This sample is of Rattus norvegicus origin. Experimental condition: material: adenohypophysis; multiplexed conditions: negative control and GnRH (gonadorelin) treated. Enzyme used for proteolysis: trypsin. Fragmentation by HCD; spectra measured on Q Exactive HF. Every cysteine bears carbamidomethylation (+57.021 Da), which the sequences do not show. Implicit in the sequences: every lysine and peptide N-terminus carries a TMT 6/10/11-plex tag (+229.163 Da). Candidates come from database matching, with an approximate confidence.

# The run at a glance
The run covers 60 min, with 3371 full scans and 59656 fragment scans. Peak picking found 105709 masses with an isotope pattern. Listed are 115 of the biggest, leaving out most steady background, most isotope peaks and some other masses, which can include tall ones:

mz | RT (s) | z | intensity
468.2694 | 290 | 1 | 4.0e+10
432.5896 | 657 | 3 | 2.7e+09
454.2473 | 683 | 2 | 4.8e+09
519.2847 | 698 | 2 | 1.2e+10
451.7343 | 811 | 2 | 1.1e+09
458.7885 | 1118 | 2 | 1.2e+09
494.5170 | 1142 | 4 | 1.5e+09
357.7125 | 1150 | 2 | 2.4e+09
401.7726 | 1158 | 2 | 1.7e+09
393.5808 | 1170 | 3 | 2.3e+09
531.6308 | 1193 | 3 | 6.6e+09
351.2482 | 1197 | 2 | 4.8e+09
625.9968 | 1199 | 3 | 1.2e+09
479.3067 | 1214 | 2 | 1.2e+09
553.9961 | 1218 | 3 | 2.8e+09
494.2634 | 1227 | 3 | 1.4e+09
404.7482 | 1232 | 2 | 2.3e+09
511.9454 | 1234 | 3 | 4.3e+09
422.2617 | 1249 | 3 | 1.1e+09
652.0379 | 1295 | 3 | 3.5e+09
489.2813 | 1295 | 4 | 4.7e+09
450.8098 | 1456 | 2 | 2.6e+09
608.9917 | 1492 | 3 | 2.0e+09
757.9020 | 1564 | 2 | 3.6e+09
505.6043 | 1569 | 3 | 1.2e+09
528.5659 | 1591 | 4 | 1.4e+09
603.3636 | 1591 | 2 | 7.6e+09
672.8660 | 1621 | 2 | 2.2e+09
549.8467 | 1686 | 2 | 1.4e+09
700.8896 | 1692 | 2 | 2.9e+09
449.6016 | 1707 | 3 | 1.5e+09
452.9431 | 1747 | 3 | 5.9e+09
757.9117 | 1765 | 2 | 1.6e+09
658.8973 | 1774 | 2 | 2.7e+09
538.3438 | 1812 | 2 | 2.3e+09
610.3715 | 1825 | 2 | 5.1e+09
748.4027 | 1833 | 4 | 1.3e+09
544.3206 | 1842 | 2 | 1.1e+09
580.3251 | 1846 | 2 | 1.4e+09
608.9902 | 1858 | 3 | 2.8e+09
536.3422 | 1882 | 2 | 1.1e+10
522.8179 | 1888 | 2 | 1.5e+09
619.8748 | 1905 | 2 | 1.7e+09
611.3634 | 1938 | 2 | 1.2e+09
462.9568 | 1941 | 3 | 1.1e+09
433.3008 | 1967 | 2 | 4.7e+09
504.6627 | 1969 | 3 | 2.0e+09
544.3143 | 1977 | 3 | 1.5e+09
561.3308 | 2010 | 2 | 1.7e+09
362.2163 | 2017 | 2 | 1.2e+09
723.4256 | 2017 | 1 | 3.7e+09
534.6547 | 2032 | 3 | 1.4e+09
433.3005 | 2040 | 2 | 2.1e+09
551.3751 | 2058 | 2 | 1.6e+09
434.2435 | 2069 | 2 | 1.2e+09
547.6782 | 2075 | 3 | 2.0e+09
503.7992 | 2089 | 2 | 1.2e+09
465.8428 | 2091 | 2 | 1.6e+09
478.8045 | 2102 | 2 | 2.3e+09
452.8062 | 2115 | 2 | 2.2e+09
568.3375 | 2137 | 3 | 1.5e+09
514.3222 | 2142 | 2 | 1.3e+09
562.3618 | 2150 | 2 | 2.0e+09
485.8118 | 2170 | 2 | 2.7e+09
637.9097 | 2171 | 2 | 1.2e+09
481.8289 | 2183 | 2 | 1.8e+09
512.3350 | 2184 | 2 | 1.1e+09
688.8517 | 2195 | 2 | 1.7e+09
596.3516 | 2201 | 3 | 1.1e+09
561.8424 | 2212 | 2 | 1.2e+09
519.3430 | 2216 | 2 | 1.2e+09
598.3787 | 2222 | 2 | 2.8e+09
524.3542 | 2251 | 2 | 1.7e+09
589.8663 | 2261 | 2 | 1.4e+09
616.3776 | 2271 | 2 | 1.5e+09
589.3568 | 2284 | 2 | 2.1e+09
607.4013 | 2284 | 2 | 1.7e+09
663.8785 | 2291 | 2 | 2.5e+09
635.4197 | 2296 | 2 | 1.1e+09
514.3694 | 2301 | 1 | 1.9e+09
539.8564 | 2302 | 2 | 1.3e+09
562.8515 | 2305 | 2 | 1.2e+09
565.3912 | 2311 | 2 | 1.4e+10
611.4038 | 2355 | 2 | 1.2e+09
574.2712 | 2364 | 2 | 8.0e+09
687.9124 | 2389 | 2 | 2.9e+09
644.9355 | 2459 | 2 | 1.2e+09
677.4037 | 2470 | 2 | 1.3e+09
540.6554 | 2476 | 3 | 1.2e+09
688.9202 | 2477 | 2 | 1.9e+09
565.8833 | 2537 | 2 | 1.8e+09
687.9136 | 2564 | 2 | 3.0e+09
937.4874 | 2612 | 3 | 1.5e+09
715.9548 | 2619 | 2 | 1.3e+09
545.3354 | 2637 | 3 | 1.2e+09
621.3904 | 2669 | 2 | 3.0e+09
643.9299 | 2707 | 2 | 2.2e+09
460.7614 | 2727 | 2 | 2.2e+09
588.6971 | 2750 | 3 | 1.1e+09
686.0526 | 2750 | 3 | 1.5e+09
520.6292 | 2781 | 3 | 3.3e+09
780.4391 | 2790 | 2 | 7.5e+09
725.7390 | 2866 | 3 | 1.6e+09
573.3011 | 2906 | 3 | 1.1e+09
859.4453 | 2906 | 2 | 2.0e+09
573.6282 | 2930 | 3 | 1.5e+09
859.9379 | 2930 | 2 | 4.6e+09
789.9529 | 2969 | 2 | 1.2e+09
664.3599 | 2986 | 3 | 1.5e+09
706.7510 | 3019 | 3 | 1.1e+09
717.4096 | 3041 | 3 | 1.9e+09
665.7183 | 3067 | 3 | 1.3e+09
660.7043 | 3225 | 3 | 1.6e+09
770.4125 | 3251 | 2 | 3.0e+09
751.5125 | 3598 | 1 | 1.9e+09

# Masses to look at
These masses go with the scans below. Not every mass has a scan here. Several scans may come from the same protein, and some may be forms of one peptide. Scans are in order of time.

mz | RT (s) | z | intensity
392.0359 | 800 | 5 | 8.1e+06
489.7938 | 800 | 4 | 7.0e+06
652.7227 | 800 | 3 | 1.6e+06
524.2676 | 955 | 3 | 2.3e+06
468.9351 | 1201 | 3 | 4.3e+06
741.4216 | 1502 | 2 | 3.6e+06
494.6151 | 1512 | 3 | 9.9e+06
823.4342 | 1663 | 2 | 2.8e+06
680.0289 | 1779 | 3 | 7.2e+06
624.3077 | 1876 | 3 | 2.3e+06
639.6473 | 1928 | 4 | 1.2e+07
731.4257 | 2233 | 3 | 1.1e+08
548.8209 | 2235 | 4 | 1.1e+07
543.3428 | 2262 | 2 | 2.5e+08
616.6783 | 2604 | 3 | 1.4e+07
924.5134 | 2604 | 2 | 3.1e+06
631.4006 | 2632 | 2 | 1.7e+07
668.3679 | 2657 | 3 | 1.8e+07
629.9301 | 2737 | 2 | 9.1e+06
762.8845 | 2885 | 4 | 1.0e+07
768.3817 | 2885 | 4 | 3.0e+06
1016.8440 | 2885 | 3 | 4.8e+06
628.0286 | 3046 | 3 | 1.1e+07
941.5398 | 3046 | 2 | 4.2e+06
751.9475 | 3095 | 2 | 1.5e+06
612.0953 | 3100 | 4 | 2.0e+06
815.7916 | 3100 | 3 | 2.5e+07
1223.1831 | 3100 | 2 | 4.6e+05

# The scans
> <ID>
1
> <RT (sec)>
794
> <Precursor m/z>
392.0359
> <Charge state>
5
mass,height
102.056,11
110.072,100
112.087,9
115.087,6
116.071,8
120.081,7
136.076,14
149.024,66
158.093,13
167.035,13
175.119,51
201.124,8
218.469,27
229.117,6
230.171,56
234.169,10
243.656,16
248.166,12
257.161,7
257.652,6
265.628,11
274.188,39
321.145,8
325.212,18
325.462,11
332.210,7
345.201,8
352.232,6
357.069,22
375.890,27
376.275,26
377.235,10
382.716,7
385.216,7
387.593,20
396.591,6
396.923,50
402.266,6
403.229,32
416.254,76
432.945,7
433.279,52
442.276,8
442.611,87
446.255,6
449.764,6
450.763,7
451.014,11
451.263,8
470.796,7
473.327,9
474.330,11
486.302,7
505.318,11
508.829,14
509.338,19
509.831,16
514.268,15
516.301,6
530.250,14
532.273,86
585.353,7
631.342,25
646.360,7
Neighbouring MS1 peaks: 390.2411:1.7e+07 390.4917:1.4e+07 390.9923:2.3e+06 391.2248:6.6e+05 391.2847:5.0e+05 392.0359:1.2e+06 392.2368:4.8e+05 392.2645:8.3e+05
Annotated peaks:
y1 +R	175.119
y2 +V	274.188
y3 +E	403.229
y4 +E	532.273
y5 +V	631.342
y7+++ +KH	375.890
b3++ +EKD	416.254
b4+++ +K	396.923
b5+++ +H	442.611
y1-NH3	158.093
y2-NH3	257.161
y3-H2O	385.216
int VE-CO	201.124
int VE	229.117
imm. E	102.056
imm. H	110.072
imm. R-NH3	112.087
cleaved tag	230.171
Matches:
#1 EKDKHVEEVR, firm
Protein: Stathmin (Stmn1, P13668)

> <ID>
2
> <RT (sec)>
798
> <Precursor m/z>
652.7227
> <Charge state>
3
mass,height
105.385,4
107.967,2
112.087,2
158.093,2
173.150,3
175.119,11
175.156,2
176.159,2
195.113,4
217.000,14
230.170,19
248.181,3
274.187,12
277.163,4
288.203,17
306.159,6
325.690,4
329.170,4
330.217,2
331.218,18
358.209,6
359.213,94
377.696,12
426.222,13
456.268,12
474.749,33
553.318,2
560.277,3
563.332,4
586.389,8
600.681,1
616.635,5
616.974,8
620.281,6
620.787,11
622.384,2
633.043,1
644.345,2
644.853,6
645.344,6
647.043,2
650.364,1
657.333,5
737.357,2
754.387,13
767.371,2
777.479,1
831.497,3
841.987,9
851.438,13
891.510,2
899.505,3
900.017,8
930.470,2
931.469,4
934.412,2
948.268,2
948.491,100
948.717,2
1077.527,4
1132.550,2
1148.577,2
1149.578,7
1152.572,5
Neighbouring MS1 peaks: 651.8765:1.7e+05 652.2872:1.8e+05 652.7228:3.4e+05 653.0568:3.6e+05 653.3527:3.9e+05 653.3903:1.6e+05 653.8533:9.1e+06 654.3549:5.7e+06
Annotated peaks:
y1 +R	175.119
y2 +V	274.187
y7++	563.332
b1 +E	359.213
b3 +KD	831.497
b8++	841.987
y1-NH3	158.093
a1	331.218
prec-NH3+++	647.043
imm. R-NH3	112.087
cleaved tag	230.170
Matches:
#1 EKDKHVEEVR, firm
Protein: Stathmin (Stmn1, P13668)

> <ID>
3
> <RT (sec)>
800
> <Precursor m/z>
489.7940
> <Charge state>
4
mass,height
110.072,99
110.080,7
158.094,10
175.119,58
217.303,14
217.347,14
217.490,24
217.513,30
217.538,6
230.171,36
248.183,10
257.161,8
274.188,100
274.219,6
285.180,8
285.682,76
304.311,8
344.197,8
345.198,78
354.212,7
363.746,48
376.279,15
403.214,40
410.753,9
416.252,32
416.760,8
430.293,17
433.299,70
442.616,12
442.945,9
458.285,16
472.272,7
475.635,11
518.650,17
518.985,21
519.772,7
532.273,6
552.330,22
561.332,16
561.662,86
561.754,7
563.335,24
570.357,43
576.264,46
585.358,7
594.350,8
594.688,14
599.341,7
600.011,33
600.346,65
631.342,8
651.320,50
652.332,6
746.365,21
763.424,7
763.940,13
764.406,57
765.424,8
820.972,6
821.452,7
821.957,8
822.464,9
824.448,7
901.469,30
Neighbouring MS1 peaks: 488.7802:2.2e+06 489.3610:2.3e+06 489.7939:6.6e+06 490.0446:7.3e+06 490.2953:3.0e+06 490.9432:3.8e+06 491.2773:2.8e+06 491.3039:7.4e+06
Same neutral mass as scan 2, at another charge and at about the same time. The peaks in common include scan 2's y1, y2 and y7++.
Annotated peaks:
y1 +R	175.119
y2 +V	274.188
y4 +EE	532.273
y5 +V	631.342
y7++ +KH	563.335
b3++ +EKD	416.252
b5+++ +KH	442.616
b6+++ +V	475.635
b7+++ +E	518.650
b8+++ +E	561.662
b9+++ +V	594.688
y1-NH3	158.094
y2-NH3	257.161
imm. H	110.072
cleaved tag	230.171
b7+++ isotope	518.985
Matches:
#1 EKDKHVEEVR, good
Protein: Stathmin (Stmn1, P13668)

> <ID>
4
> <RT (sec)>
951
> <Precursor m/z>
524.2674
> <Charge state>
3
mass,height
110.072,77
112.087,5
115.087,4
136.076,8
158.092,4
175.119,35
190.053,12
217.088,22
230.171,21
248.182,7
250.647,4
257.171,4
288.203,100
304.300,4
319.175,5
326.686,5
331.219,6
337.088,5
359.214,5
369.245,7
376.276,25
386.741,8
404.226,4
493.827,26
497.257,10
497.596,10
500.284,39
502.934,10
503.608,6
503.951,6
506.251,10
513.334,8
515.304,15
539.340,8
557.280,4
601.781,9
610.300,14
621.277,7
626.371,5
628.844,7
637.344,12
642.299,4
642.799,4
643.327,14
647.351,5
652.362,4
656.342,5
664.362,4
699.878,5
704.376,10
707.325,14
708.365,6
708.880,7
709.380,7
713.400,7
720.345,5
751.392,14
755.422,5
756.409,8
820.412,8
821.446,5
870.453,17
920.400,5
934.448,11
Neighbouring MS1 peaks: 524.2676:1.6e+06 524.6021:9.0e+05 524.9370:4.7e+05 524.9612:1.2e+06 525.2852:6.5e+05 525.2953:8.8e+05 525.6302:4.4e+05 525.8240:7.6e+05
Annotated peaks:
y1 +R	175.119
y2 +I	288.203
y4 +PD	500.284
y4++	250.647
y5 +H	637.344
y5++	319.175
y6 +N	751.392
b1 +E	359.214
b2 +M(ox)	506.251
b4 +SN	707.325
b5 +I	820.412
b6 +N	934.448
b9++ +HPD	642.299
y1-NH3	158.092
b4-CH4SO	643.327
b5-CH4SO	756.409
b6-CH4SO	870.453
a1	331.219
prec-CH4SO+++	502.934
imm. H	110.072
imm. R-NH3	112.087
cleaved tag	230.171
b9++ isotope	642.799
Matches:
#1 EM(ox)SNINHPDIR, firm
Protein: Protein MON2 homolog (Mon2, D3ZCG3)

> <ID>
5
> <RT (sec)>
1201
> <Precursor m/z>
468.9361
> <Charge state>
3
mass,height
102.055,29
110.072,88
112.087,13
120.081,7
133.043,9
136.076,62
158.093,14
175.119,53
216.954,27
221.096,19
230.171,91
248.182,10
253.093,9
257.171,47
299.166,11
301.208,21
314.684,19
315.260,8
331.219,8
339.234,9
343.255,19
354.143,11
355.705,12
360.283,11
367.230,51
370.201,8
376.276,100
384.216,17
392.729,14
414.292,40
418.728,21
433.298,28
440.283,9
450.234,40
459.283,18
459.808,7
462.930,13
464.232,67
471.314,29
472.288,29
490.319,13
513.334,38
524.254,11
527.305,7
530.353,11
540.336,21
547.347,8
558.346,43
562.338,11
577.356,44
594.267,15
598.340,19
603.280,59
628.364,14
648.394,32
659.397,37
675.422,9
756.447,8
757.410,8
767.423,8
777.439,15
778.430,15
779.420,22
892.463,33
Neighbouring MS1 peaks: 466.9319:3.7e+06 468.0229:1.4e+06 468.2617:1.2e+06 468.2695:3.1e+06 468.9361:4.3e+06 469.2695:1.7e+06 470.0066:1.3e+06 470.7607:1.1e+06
Annotated peaks:
y1 +K	376.276
y2 +H	513.334
y2++	257.171
y3 +D	628.364
y3++	314.684
y4 +E	757.410
b1 +A	301.208
b2 +I	414.292
b3 +Y	577.356
b4 +A	648.394
b5 +E	777.439
b6 +D	892.463
y4-H2O++	370.201
prec-H2O+++	462.930
imm. E	102.055
imm. H	110.072
imm. Y	136.076
cleaved tag	230.171
Matches:
#1 AIYAEDHK, firm
Protein: Vacuolar fusion protein MON1 homolog (Mon1b, A0A8I6G3S1)

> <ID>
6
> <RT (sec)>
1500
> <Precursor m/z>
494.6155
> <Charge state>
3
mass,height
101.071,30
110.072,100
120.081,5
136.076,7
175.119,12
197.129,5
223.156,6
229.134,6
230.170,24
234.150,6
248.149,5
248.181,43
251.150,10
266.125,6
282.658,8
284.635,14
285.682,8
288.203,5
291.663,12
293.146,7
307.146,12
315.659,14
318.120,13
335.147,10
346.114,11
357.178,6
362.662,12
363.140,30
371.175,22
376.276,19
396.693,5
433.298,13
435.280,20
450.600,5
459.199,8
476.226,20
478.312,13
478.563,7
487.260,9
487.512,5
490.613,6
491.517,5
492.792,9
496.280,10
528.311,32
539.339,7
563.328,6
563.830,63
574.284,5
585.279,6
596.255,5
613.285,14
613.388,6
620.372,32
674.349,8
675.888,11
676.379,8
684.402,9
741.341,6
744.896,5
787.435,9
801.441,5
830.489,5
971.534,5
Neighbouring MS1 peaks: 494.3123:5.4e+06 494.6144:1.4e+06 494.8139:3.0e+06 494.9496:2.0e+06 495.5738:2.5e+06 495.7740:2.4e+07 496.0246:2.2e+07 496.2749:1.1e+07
Annotated peaks:
y1 +R	175.119
y2 +L	288.203
y5 +QEE	674.349
y6 +L	787.435
b2++ +QH	248.149
b3++ +S	291.663
b3-H2O++	282.658
imm. Q	101.071
imm. H	110.072
cleaved tag	230.170
Matches:
#1 QHSLLQEELR, firm
Protein: Rho guanine nucleotide exchange factor 2 (Arhgef2, Q5FVC2)

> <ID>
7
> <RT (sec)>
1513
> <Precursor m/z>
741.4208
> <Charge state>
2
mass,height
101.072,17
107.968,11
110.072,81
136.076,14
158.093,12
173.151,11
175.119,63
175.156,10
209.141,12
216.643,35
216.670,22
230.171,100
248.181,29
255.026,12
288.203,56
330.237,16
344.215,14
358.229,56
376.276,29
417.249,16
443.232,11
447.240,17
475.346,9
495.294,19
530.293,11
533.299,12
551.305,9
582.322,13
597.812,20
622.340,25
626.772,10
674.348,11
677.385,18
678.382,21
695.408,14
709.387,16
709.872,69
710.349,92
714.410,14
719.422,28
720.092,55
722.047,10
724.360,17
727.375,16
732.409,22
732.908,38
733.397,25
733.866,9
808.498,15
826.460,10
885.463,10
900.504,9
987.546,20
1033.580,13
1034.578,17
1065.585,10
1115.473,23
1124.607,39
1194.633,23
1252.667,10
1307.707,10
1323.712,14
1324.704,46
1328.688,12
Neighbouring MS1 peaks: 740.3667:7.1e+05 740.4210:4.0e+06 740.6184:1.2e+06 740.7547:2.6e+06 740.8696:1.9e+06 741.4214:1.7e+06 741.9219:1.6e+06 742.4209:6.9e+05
The same neutral mass as scan 6, in a different charge state and at about the same time. Shared peaks include scan 6's y1, y2 and y5.
Annotated peaks:
y1 +R	175.119
y2 +L	288.203
y3 +E	417.249
y5 +QE	674.348
y7 +LL	900.504
y8 +S	987.546
y9 +H	1124.607
b1 +Q	358.229
b2 +H	495.294
b3 +S	582.322
b4 +L	695.408
b5 +L	808.498
b7 +QE	1065.585
b7++	533.299
b8 +E	1194.633
b8++	597.812
b9 +L	1307.707
y1-NH3	158.093
b4-H2O	677.385
b4-NH3	678.382
a1	330.237
prec-H2O++	732.409
prec-NH3++	732.908
imm. Q	101.072
imm. H	110.072
cleaved tag	230.171
Matches:
#1 QHSLLQEELR, firm
Protein: Rho guanine nucleotide exchange factor 2 (Arhgef2, Q5FVC2)

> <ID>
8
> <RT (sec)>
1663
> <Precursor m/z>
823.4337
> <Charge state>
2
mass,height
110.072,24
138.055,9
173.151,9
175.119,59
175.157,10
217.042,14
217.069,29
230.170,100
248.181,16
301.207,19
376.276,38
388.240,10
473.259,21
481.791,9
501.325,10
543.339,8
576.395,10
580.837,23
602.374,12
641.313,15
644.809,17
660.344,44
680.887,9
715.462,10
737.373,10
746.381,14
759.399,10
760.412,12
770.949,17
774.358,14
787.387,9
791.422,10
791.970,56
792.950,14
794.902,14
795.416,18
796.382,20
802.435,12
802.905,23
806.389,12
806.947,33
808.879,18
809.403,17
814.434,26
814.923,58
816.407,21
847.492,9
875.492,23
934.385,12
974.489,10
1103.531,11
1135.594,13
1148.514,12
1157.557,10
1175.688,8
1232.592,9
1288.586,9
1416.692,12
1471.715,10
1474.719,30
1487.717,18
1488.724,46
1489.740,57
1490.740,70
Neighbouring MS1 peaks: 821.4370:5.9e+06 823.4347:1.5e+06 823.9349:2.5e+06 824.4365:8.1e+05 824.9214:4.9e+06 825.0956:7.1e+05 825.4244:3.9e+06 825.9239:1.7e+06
Annotated peaks:
y1 +K	376.276
y7	1103.531
b1 +A	301.207
b3 +IE	543.339
prec-H2O++	814.434
prec-NH3++	814.923
cleaved tag	230.170
Matches:
#1 AIEENNNFSK with a sodium ion in place of a proton (+21.982 Da); the site is not settled, speculative
Protein: Stathmin (Stmn1, P13668) (or a close relative), if the peptide is right

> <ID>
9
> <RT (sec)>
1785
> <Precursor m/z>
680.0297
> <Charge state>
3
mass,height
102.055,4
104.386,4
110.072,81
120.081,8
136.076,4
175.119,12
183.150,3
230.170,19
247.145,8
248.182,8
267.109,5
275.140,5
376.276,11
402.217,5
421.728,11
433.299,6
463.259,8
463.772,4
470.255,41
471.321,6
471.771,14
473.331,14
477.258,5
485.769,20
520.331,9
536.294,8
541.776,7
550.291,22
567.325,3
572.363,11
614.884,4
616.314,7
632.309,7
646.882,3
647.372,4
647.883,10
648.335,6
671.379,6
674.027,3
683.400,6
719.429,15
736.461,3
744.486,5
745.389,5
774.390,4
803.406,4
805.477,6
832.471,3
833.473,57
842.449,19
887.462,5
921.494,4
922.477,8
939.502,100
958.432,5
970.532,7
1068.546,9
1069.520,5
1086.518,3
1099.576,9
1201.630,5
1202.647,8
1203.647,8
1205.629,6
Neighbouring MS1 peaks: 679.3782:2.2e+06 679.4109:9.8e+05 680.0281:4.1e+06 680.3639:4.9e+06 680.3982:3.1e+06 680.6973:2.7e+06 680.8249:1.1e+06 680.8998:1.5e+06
Annotated peaks:
y1 +R	175.119
y5	632.309
y7 +PL	842.449
y7++	421.728
y8 +P	939.502
y8++	470.255
y9 +E	1068.546
b4	572.363
b5 +F	719.429
b6 +N	833.473
b7 +H	970.532
b7++	485.769
b8 +E	1099.576
b8++	550.291
y8-H2O	921.494
y8-NH3	922.477
b7-NH3++	477.258
b8-NH3++	541.776
a6	805.477
prec-H2O+++	674.027
int HE	267.109
imm. E	102.055
imm. H	110.072
imm. F	120.081
cleaved tag	230.170
Matches:
#1 AGLTFNHEPPLSQNQR, firm
Protein: Protein MON2 homolog (Mon2, D3ZCG3)

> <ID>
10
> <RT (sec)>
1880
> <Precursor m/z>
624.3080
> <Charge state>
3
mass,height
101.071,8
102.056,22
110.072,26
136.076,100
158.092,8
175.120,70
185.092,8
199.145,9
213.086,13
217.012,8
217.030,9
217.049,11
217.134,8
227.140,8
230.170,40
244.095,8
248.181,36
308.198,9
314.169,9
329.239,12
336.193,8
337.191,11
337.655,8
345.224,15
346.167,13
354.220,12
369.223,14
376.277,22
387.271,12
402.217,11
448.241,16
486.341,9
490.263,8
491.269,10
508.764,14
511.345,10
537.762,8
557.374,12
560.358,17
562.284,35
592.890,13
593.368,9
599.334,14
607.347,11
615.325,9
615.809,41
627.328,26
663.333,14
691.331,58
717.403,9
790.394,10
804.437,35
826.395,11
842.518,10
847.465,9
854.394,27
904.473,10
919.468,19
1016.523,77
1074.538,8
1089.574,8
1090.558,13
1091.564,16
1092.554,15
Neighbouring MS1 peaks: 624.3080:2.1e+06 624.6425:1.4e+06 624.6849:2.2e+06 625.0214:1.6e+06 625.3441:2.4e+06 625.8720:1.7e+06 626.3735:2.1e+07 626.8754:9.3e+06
Annotated peaks:
y1 +R	175.120
y3 +LV	387.271
y4 +V	486.341
y5 +A	557.374
y6 +C	717.403
y7 +S	804.437
y8 +D	919.468
y9 +P	1016.523
y9++	508.764
b2 +AM(ox)	448.241
b3 +N	562.284
b4 +E	691.331
b5 +Y	854.394
y1-NH3	158.092
b4-CH4SO	627.328
b5-CH4SO	790.394
a4	663.333
a5	826.395
int PD-CO	185.092
int PD	213.086
int NE	244.095
imm. E	102.056
imm. Y	136.076
cleaved tag	230.170
Matches:
#1 AM(ox)NEYPDSCAVLVR selected as M+1, firm
Protein: Methylthioribulose-1-phosphate dehydratase (Apip, D3ZUI1)

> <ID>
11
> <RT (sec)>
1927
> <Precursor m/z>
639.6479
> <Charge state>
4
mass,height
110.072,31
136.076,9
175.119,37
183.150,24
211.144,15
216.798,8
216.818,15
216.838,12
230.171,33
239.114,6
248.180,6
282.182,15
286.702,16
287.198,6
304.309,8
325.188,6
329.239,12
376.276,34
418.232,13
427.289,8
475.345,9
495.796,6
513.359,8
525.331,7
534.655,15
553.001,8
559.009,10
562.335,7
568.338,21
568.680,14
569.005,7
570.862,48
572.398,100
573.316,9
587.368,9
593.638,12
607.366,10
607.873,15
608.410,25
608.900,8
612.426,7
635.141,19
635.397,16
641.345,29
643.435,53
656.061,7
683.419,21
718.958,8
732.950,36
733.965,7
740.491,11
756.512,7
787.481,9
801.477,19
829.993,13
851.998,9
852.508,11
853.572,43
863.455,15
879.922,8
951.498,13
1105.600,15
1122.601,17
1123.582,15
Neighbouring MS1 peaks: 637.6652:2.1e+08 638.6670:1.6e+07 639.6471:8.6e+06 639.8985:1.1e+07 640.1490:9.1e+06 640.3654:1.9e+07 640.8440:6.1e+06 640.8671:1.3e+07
Annotated peaks:
y1 +K	376.276
y2 +V	475.345
y3 +P	572.398
y3++	286.702
y4 +A	643.435
y5 +I	756.512
y6 +P	853.572
y6++	427.289
b3 +SQQ	573.316
b6++ +PLK	570.862
b8++ +PQ	683.419
b9++ +V	732.950
b10++ +H	801.477
b10+++	534.655
b11++ +T	851.998
b11+++	568.338
y9-NH3++	587.368
prec-H2O++++	635.141
prec-NH3++++	635.397
int PL-CO	183.150
int PL	211.144
int HT	239.114
int PIA	282.182
int PQV	325.188
imm. H	110.072
cleaved tag	230.171
Matches:
#1 SQQPLKPQVHTPIAPVK, firm
Protein: SCY1-like protein 2 (Scyl2, A0A0G2JVC2)

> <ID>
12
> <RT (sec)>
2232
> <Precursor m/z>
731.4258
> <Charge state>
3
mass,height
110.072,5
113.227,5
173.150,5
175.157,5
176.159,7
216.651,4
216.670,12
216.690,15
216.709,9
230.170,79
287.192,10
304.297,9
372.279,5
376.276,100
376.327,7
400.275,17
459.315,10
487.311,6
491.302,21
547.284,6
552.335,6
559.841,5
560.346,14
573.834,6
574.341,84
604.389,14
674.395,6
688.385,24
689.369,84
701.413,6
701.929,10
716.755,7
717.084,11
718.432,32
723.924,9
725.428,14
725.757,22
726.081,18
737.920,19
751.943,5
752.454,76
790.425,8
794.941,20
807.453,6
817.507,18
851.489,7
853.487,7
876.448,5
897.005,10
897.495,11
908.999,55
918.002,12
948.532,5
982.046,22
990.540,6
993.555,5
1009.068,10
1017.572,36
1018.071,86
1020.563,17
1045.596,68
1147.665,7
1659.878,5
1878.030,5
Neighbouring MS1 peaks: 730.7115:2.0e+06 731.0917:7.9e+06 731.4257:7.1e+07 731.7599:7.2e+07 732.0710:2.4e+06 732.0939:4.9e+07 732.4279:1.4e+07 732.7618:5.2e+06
Annotated peaks:
y1 +K	376.276
y2 +D	491.302
y3 +L	604.389
y4 +N	718.432
y5 +V	817.507
y6 +M	948.532
y7 +P	1045.596
y8++ +K	701.929
y9++ +T	752.454
y11++ +SD	853.487
y12++ +S	897.005
b1 +G	287.192
b2 +L	400.275
b3 +S	487.311
b4 +S	574.341
b5 +D	689.369
b6 +T	790.425
b7 +K	1147.665
b9++ +PM	688.385
b10++ +V	737.920
b11++ +N	794.941
b12++ +L	851.489
b13++ +D	908.999
y4-NH3	701.413
a2	372.279
a3	459.315
prec-H2O+++	725.428
prec-NH3+++	725.757
cleaved tag	230.170
Matches:
#1 GLSSDTKPMVNLDK, firm
Protein: SAP domain-containing ribonucleoprotein (Sarnp, Q498U4)

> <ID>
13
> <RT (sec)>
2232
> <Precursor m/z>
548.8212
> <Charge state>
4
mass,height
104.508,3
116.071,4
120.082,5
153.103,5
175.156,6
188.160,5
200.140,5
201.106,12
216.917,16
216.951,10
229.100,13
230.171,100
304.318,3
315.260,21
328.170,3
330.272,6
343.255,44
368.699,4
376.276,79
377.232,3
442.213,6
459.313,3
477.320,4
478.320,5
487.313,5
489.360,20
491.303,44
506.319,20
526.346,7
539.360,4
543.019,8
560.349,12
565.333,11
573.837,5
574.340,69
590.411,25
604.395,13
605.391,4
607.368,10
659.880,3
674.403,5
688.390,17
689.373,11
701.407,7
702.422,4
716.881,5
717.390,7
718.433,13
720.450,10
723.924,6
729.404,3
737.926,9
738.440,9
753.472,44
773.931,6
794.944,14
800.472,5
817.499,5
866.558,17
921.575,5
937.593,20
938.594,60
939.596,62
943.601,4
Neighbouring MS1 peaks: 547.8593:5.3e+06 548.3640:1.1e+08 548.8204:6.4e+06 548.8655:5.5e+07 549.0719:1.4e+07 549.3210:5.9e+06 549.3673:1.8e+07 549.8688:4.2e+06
Same neutral mass as scan 12, at another charge and at about the same time. The peaks in common include scan 12's b9++, b10++, b11++, y1, y2, y3, y4 and y5.
Annotated peaks:
y1 +K	376.276
y2 +D	491.303
y3 +L	604.395
y4 +N	718.433
y5 +V	817.499
b3 +GLS	487.313
b4 +S	574.340
b5 +D	689.373
b9++	688.390
b10++ +V	737.926
b11++ +N	794.944
y4-NH3	701.407
y5-NH3	800.472
b7-H2O++	565.333
b10-NH3++	729.404
a3	459.313
int PMV	328.170
int PMVN	442.213
cleaved tag	230.171
Matches:
#1 GLSSDTKPMVNLDK, firm
Protein: SAP domain-containing ribonucleoprotein (Sarnp, Q498U4)

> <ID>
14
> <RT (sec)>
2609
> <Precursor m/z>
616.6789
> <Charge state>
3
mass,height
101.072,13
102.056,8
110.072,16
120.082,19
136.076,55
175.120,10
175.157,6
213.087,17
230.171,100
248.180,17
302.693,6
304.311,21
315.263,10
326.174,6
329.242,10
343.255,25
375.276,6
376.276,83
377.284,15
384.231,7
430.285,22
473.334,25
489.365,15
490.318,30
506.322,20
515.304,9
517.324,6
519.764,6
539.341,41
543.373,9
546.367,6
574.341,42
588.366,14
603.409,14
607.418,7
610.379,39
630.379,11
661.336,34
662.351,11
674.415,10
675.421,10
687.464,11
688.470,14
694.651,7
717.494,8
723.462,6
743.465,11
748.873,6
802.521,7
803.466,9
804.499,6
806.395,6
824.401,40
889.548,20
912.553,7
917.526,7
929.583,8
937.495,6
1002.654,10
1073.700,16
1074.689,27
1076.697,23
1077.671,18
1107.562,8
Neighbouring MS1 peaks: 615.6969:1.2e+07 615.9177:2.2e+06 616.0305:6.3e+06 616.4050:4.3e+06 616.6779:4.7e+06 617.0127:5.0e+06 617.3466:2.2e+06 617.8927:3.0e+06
Annotated peaks:
y1 +K	376.276
y2 +Y	539.341
y3 +A	610.379
y4 +L	723.462
b5	661.336
b6 +Y	824.401
b6-H2O	806.395
b9-H2O	1107.562
imm. E	102.056
imm. Y	136.076
cleaved tag	230.171
Matches:
#1 GGTSEYITSLAYK, firm
Protein: Complement component C8 beta chain (C8b, P55314)

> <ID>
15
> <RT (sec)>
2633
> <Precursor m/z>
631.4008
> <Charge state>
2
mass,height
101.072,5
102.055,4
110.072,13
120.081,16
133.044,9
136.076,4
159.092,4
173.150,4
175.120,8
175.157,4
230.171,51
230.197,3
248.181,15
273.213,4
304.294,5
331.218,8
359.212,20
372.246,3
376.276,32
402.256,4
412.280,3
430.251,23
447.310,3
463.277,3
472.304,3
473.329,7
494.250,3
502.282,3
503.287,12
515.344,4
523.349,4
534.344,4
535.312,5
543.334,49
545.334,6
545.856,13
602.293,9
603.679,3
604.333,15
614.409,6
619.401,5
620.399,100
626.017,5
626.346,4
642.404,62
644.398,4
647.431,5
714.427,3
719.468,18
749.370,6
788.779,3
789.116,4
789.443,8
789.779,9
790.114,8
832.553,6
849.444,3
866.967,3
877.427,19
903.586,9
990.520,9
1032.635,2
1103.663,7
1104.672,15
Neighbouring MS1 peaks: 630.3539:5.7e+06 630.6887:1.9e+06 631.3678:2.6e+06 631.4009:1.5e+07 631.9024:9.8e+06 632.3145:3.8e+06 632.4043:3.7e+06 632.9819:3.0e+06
Annotated peaks:
y1 +K	376.276
y2 +F	523.349
y3 +P	620.399
y4 +V	719.468
y5 +L	832.553
y6 +A	903.586
b1 +E	359.212
b2 +A	430.251
b3 +L	543.334
b4 +V	642.404
a1	331.218
a2	402.256
a3	515.344
a4	614.409
imm. E	102.055
imm. F	120.081
cleaved tag	230.171
Matches:
#1 EALVPFK, firm
Protein: Protein MON2 homolog (Mon2, D3ZCG3)

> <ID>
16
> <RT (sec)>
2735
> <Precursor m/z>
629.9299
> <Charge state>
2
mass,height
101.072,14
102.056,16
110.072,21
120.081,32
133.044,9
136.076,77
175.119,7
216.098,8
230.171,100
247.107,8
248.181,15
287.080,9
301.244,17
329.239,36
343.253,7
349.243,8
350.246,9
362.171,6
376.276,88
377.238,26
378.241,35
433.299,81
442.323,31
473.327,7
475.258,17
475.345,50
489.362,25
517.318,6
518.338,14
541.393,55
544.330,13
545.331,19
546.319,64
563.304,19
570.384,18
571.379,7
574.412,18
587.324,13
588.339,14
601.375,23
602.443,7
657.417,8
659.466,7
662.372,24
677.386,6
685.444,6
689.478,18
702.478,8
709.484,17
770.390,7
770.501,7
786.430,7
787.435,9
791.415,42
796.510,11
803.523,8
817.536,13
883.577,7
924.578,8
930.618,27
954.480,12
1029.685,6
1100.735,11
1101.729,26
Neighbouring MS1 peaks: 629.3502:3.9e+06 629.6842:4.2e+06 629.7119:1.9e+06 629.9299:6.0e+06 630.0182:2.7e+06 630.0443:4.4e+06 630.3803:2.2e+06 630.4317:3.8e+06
Annotated peaks:
y1 +K	376.276
y2 +I	489.362
y3 +I	602.443
y4 +S	689.478
y5 +Q	817.536
y6 +L	930.618
b1 +V	329.239
b2 +L	442.323
b3 +Q	570.384
b4 +S	657.417
b5 +I	770.501
b6 +I	883.577
a1	301.244
imm. Q	101.072
cleaved tag	230.171
Matches:
#1 VLQSIIK, good
#2 VLQSLLK, speculative
The I/L forms fit the peaks equally well.
Protein: Protein MON2 homolog (Mon2, D3ZCG3)
Likely co-fragmented peptide: LVVPASQCGSLIGK (3+), giving y2 433.299, b3 541.393, y4 659.466, b5 709.484, b6 796.510, y6 803.523, b7 924.578

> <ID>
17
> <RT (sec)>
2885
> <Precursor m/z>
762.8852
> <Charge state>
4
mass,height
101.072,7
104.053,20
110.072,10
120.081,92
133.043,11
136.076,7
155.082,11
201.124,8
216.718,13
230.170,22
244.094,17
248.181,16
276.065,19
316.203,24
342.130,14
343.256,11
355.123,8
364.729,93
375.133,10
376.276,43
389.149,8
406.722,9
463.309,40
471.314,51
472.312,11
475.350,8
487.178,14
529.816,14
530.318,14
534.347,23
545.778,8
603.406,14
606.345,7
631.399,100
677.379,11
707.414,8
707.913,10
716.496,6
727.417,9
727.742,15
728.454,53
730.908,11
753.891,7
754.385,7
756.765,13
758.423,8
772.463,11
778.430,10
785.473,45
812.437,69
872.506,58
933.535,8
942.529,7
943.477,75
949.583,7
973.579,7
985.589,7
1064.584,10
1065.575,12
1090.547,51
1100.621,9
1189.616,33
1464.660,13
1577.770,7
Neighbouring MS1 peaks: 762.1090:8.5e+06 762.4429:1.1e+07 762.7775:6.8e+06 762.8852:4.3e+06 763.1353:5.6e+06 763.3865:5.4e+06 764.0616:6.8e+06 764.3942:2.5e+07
Annotated peaks:
y1 +K	376.276
y2 +S	463.309
y3 +A	534.347
y4 +P	631.399
y4++	316.203
y5 +P	728.454
y5++	364.729
y6 +G	785.473
y7 +S	872.506
y8 +I	985.589
y9 +D	1100.621
b1 +I	343.256
b2 +Q	471.314
b5 +PED	812.437
b6 +M	943.477
b7 +F	1090.547
b8 +V	1189.616
b10 +CD	1464.660
b11 +I	1577.770
int GP	155.082
int IS	201.124
int NE	244.094
int CD	276.065
int PED	342.130
int VCD	375.133
int CDI	389.149
int NEQD	487.178
imm. Q	101.072
imm. M	104.053
imm. F	120.081
imm. C(cam)	133.043
cleaved tag	230.170
Matches:
#1 IQPEDMFVCDINEQDISGPPASK, firm
Protein: Methylthioribulose-1-phosphate dehydratase (Apip, D3ZUI1)

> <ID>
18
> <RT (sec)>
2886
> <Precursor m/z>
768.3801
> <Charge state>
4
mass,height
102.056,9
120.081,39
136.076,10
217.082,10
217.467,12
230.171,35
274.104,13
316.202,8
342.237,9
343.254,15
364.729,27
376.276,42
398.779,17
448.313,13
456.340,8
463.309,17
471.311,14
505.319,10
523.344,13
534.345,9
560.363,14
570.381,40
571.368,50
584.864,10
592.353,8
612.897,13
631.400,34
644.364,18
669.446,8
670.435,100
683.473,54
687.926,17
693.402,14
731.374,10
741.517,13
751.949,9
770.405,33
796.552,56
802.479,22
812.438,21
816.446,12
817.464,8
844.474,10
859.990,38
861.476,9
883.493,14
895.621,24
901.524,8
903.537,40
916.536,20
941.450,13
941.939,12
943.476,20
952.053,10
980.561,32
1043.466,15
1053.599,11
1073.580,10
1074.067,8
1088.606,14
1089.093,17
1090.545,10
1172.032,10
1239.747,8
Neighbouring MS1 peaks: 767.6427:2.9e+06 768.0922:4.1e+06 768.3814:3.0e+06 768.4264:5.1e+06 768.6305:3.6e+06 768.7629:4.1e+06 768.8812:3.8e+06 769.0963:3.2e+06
Against scan 17, this peptide measures about 21.98 Da heavier. Shared peaks include that scan's b6, b7, y1, y2, y3, y4, y4++ and y5++.
Annotated peaks:
y1 +K	376.276
y2 +S	463.309
y3 +A	534.345
y4 +P	631.400
y4++	316.202
y5++ +P	364.729
y15++	941.450
b1 +I	343.254
b2 +Q	471.311
b5 +PED	812.438
b6 +M	943.476
b7 +F	1090.545
imm. E	102.056
imm. F	120.081
cleaved tag	230.171
Matches:
#1 IQPEDMFVCDINEQDISGPPASK + a sodium ion in place of a proton (+21.982 Da) (site open), good
Protein: Methylthioribulose-1-phosphate dehydratase (Apip, D3ZUI1)

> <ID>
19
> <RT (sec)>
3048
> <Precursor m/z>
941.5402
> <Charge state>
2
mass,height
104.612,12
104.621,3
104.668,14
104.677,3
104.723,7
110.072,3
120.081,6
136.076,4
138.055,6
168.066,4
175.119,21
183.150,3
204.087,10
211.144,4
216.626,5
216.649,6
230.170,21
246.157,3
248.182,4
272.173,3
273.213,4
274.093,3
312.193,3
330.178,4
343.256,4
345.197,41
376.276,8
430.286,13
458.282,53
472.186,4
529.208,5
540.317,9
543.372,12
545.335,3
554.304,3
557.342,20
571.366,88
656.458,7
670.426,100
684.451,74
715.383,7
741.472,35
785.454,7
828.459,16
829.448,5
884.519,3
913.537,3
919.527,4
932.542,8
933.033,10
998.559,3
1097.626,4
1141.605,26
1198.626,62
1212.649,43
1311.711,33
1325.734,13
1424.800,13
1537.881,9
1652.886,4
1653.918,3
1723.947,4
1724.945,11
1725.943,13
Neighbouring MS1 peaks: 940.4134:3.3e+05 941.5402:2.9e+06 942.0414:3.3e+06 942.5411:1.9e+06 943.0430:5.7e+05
Annotated peaks:
y1 +R	175.119
y2 +A	246.157
y5 +PLT	557.342
y6 +L	670.426
y7 +D	785.454
y8 +V	884.519
y10 +PC	1141.605
y11 +G	1198.626
y12 +L	1311.711
y13 +L	1424.800
y14 +L	1537.881
b1 +D	345.197
b2 +L	458.282
b3 +L	571.366
b4 +L	684.451
b5 +G	741.472
b7 +PC	998.559
b8 +V	1097.626
b9 +D	1212.649
b10 +L	1325.734
y3-NH3	330.178
y5-NH3	540.317
a2	430.286
a3	543.372
a4	656.458
prec-H2O++	932.542
prec-NH3++	933.033
int LP-CO	183.150
int LP	211.144
int PLT	312.193
int PCVD	472.186
cleaved tag	230.170
Matches:
#1 DLLLGPCVDLPLTAR, firm
Protein: Rho guanine nucleotide exchange factor 2 (Arhgef2, Q5FVC2)

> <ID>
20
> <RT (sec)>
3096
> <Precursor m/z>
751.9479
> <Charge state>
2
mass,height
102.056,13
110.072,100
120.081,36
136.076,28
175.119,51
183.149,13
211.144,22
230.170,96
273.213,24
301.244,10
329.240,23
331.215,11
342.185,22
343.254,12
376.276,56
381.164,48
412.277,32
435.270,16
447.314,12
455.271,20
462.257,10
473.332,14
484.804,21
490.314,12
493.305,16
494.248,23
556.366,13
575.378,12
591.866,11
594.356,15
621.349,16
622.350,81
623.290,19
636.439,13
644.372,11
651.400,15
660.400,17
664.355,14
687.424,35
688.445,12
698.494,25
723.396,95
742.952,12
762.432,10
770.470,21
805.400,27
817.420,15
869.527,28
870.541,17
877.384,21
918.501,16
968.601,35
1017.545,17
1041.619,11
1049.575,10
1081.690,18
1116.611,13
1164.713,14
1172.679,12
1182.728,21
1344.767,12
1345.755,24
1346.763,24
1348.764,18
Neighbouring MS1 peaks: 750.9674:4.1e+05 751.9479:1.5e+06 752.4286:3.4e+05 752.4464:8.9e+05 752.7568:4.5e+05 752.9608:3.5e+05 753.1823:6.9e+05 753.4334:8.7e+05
Annotated peaks:
y1 +R	175.119
y6	698.494
y9 +VED	1041.619
y10 +M	1172.679
b1 +T	331.215
b2 +M	462.257
b5 +VED	805.400
b7 +LV	1017.545
b8 +V	1116.611
prec-H2O++	742.952
imm. E	102.056
cleaved tag	230.170
Matches:
#1 TMVEDLVVLVR, good
Protein: Complement component C8 beta chain (C8b, P55314)

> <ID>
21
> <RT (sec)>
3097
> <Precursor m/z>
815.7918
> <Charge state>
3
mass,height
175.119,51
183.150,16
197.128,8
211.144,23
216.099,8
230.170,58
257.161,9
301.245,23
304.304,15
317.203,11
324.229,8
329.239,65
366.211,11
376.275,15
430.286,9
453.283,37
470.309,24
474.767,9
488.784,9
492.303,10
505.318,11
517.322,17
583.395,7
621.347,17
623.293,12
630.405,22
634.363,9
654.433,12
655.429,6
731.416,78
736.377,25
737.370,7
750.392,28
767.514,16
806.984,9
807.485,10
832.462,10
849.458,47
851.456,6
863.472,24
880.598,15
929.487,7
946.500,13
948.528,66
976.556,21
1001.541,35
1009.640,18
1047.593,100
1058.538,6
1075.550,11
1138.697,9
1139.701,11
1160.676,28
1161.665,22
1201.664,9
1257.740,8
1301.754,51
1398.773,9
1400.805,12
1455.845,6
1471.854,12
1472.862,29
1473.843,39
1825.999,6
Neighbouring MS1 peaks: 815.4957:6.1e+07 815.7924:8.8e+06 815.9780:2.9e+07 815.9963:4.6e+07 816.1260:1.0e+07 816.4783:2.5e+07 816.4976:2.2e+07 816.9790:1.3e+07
Annotated peaks:
y1 +K	376.275
y2 +E	505.318
y3 +E	634.363
y4 +P	731.416
y4++	366.211
y5 +T	832.462
y6 +N	946.500
y7 +E	1075.550
y10 +PII	1398.773
b3 +YDD	623.293
b4 +I	736.377
b5 +L	849.458
b6 +V	948.528
b7 +V	1047.593
b9 +PI	1257.740
y6-NH3	929.487
int PII	324.229
cleaved tag	230.170
Matches:
#1 YDDILVVPIIENTPEEK, firm
Protein: Methylthioribulose-1-phosphate dehydratase (Apip, D3ZUI1)

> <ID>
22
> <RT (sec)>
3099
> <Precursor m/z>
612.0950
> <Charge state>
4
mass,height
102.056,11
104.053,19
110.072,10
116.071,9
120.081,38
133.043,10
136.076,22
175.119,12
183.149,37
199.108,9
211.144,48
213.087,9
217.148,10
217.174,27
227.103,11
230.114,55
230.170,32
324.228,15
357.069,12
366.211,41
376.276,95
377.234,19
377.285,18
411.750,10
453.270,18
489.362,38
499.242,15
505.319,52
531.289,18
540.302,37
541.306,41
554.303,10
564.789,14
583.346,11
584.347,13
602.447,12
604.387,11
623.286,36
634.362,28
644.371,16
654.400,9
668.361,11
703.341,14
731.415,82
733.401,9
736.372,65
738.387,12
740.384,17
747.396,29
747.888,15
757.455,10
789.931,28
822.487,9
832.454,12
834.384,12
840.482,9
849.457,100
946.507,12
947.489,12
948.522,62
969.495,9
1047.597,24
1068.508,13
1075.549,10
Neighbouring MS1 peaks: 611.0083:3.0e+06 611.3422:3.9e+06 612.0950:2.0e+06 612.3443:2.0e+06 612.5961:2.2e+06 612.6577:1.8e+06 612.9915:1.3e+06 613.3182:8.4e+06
Same neutral mass as scan 21, at another charge and at about the same time. The peaks in common include that scan's b7, y1, y2, y3, y4, y4++, y6 and y7.
Annotated peaks:
y1 +K	376.276
y2 +E	505.319
y3 +E	634.362
y4 +P	731.415
y4++	366.211
y6 +NT	946.507
y7 +E	1075.549
b3 +YDD	623.286
b4 +I	736.372
b5 +L	849.457
b6 +V	948.522
b7 +V	1047.597
int PI-CO	183.149
int TP	199.108
int PI	211.144
int PE	227.103
int PII	324.228
int PIIE	453.270
int PIIENT	668.361
imm. E	102.056
imm. Y	136.076
cleaved tag	230.170
Matches:
#1 YDDILVVPIIENTPEEK, firm
Protein: Methylthioribulose-1-phosphate dehydratase (Apip, D3ZUI1)
Likely co-fragmented peptide: NACQMLMILGLEGR (3+), giving y1 175.119, y5 531.289, y6 644.371, b4 703.341, y7 757.455, b5 834.384

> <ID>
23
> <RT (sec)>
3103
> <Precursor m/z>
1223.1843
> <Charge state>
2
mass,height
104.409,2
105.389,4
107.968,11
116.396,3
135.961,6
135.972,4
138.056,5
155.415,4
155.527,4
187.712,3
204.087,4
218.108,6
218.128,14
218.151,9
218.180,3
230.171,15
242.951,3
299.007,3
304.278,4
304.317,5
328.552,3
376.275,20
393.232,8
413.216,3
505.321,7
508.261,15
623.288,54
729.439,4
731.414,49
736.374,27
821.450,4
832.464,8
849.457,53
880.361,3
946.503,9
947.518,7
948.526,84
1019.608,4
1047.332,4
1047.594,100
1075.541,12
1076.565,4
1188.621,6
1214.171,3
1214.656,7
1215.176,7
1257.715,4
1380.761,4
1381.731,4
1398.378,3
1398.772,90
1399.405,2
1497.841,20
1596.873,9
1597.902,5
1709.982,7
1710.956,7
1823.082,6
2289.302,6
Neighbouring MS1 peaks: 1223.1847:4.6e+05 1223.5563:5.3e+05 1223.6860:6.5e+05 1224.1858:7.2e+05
Same neutral mass as scan 21, at another charge and at about the same time. Recurring here: scan 21's b9, y1, y2, y4, y5, y6, y7 and y10.
Annotated peaks:
y1 +K	376.275
y2 +E	505.321
y4 +PE	731.414
y5 +T	832.464
y6 +N	946.503
y7 +E	1075.541
y8 +I	1188.621
y10 +PI	1398.772
y11 +V	1497.841
y13 +LV	1709.982
y14 +I	1823.082
b1 +Y	393.232
b2 +D	508.261
b3 +D	623.288
b4 +I	736.374
b5 +L	849.457
b6 +V	948.526
b7 +V	1047.594
b9 +PI	1257.715
y10-H2O	1380.761
y10-NH3	1381.731
prec-H2O++	1214.171
prec-NH3++	1214.656
cleaved tag	230.171
Matches:
#1 YDDILVVPIIENTPEEK, firm
Protein: Methylthioribulose-1-phosphate dehydratase (Apip, D3ZUI1)

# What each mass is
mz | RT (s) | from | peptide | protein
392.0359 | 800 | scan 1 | EKDKHVEEVR | Stmn1
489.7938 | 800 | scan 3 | EKDKHVEEVR | Stmn1
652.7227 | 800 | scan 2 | EKDKHVEEVR | Stmn1
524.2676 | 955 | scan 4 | EM(ox)SNINHPDIR | Mon2
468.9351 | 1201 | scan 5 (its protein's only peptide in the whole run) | AIYAEDHK | Mon1b (rests on one peptide)
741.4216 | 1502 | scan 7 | QHSLLQEELR | Arhgef2
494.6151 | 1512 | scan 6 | QHSLLQEELR | Arhgef2
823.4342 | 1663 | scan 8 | AIEENNNFSK with a sodium ion in place of a proton (+21.982 Da) (unlocalised) (only a guess) | Stmn1 (or a close relative), if the peptide is right
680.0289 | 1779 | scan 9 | AGLTFNHEPPLSQNQR | Mon2
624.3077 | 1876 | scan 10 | AM(ox)NEYPDSCAVLVR selected as M+1 | Apip
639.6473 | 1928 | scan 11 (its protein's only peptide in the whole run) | SQQPLKPQVHTPIAPVK | Scyl2 (rests on one peptide)
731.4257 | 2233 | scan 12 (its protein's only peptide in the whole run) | GLSSDTKPMVNLDK | Sarnp (rests on one peptide)
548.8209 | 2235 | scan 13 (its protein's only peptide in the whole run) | GLSSDTKPMVNLDK | Sarnp (rests on one peptide)
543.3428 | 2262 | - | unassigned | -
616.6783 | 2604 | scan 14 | GGTSEYITSLAYK | C8b
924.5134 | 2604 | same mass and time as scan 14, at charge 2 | GGTSEYITSLAYK | C8b
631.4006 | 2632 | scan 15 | EALVPFK | Mon2
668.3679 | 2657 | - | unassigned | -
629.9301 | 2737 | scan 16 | VLQSIIK | Mon2
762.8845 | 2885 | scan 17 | IQPEDMFVCDINEQDISGPPASK | Apip
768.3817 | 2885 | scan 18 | IQPEDMFVCDINEQDISGPPASK plus a sodium ion in place of a proton (+21.982 Da), site not determined | Apip
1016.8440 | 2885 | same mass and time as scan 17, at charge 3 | IQPEDMFVCDINEQDISGPPASK | Apip
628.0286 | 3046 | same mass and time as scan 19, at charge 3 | DLLLGPCVDLPLTAR | Arhgef2
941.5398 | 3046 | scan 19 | DLLLGPCVDLPLTAR | Arhgef2
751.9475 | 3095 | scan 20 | TMVEDLVVLVR | C8b
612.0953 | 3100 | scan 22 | YDDILVVPIIENTPEEK | Apip
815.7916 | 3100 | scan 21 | YDDILVVPIIENTPEEK | Apip
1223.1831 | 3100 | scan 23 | YDDILVVPIIENTPEEK | Apip

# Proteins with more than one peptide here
- Scans 4, 9, 15 and 16: 4 peptides of Protein MON2 homolog (Mon2, D3ZCG3). These scans cover residues 843-858, 869-879, 1433-1439 and 1694-1700 of its 1715 residues.
- Scans 6, 7 and 19: 2 peptides of Rho guanine nucleotide exchange factor 2 (Arhgef2, Q5FVC2). These scans cover residues 668-682 and 809-818 of its 985 residues.
- Scans 10, 17, 18, 21, 22 and 23: 3 peptides of Methylthioribulose-1-phosphate dehydratase (Apip, D3ZUI1). These scans cover residues 67-89, 154-170 and 179-192 of its 241 residues.
- Scans 14 and 20: 2 peptides of Complement component C8 beta chain (C8b, P55314). These scans cover residues 417-440 of its 589 residues.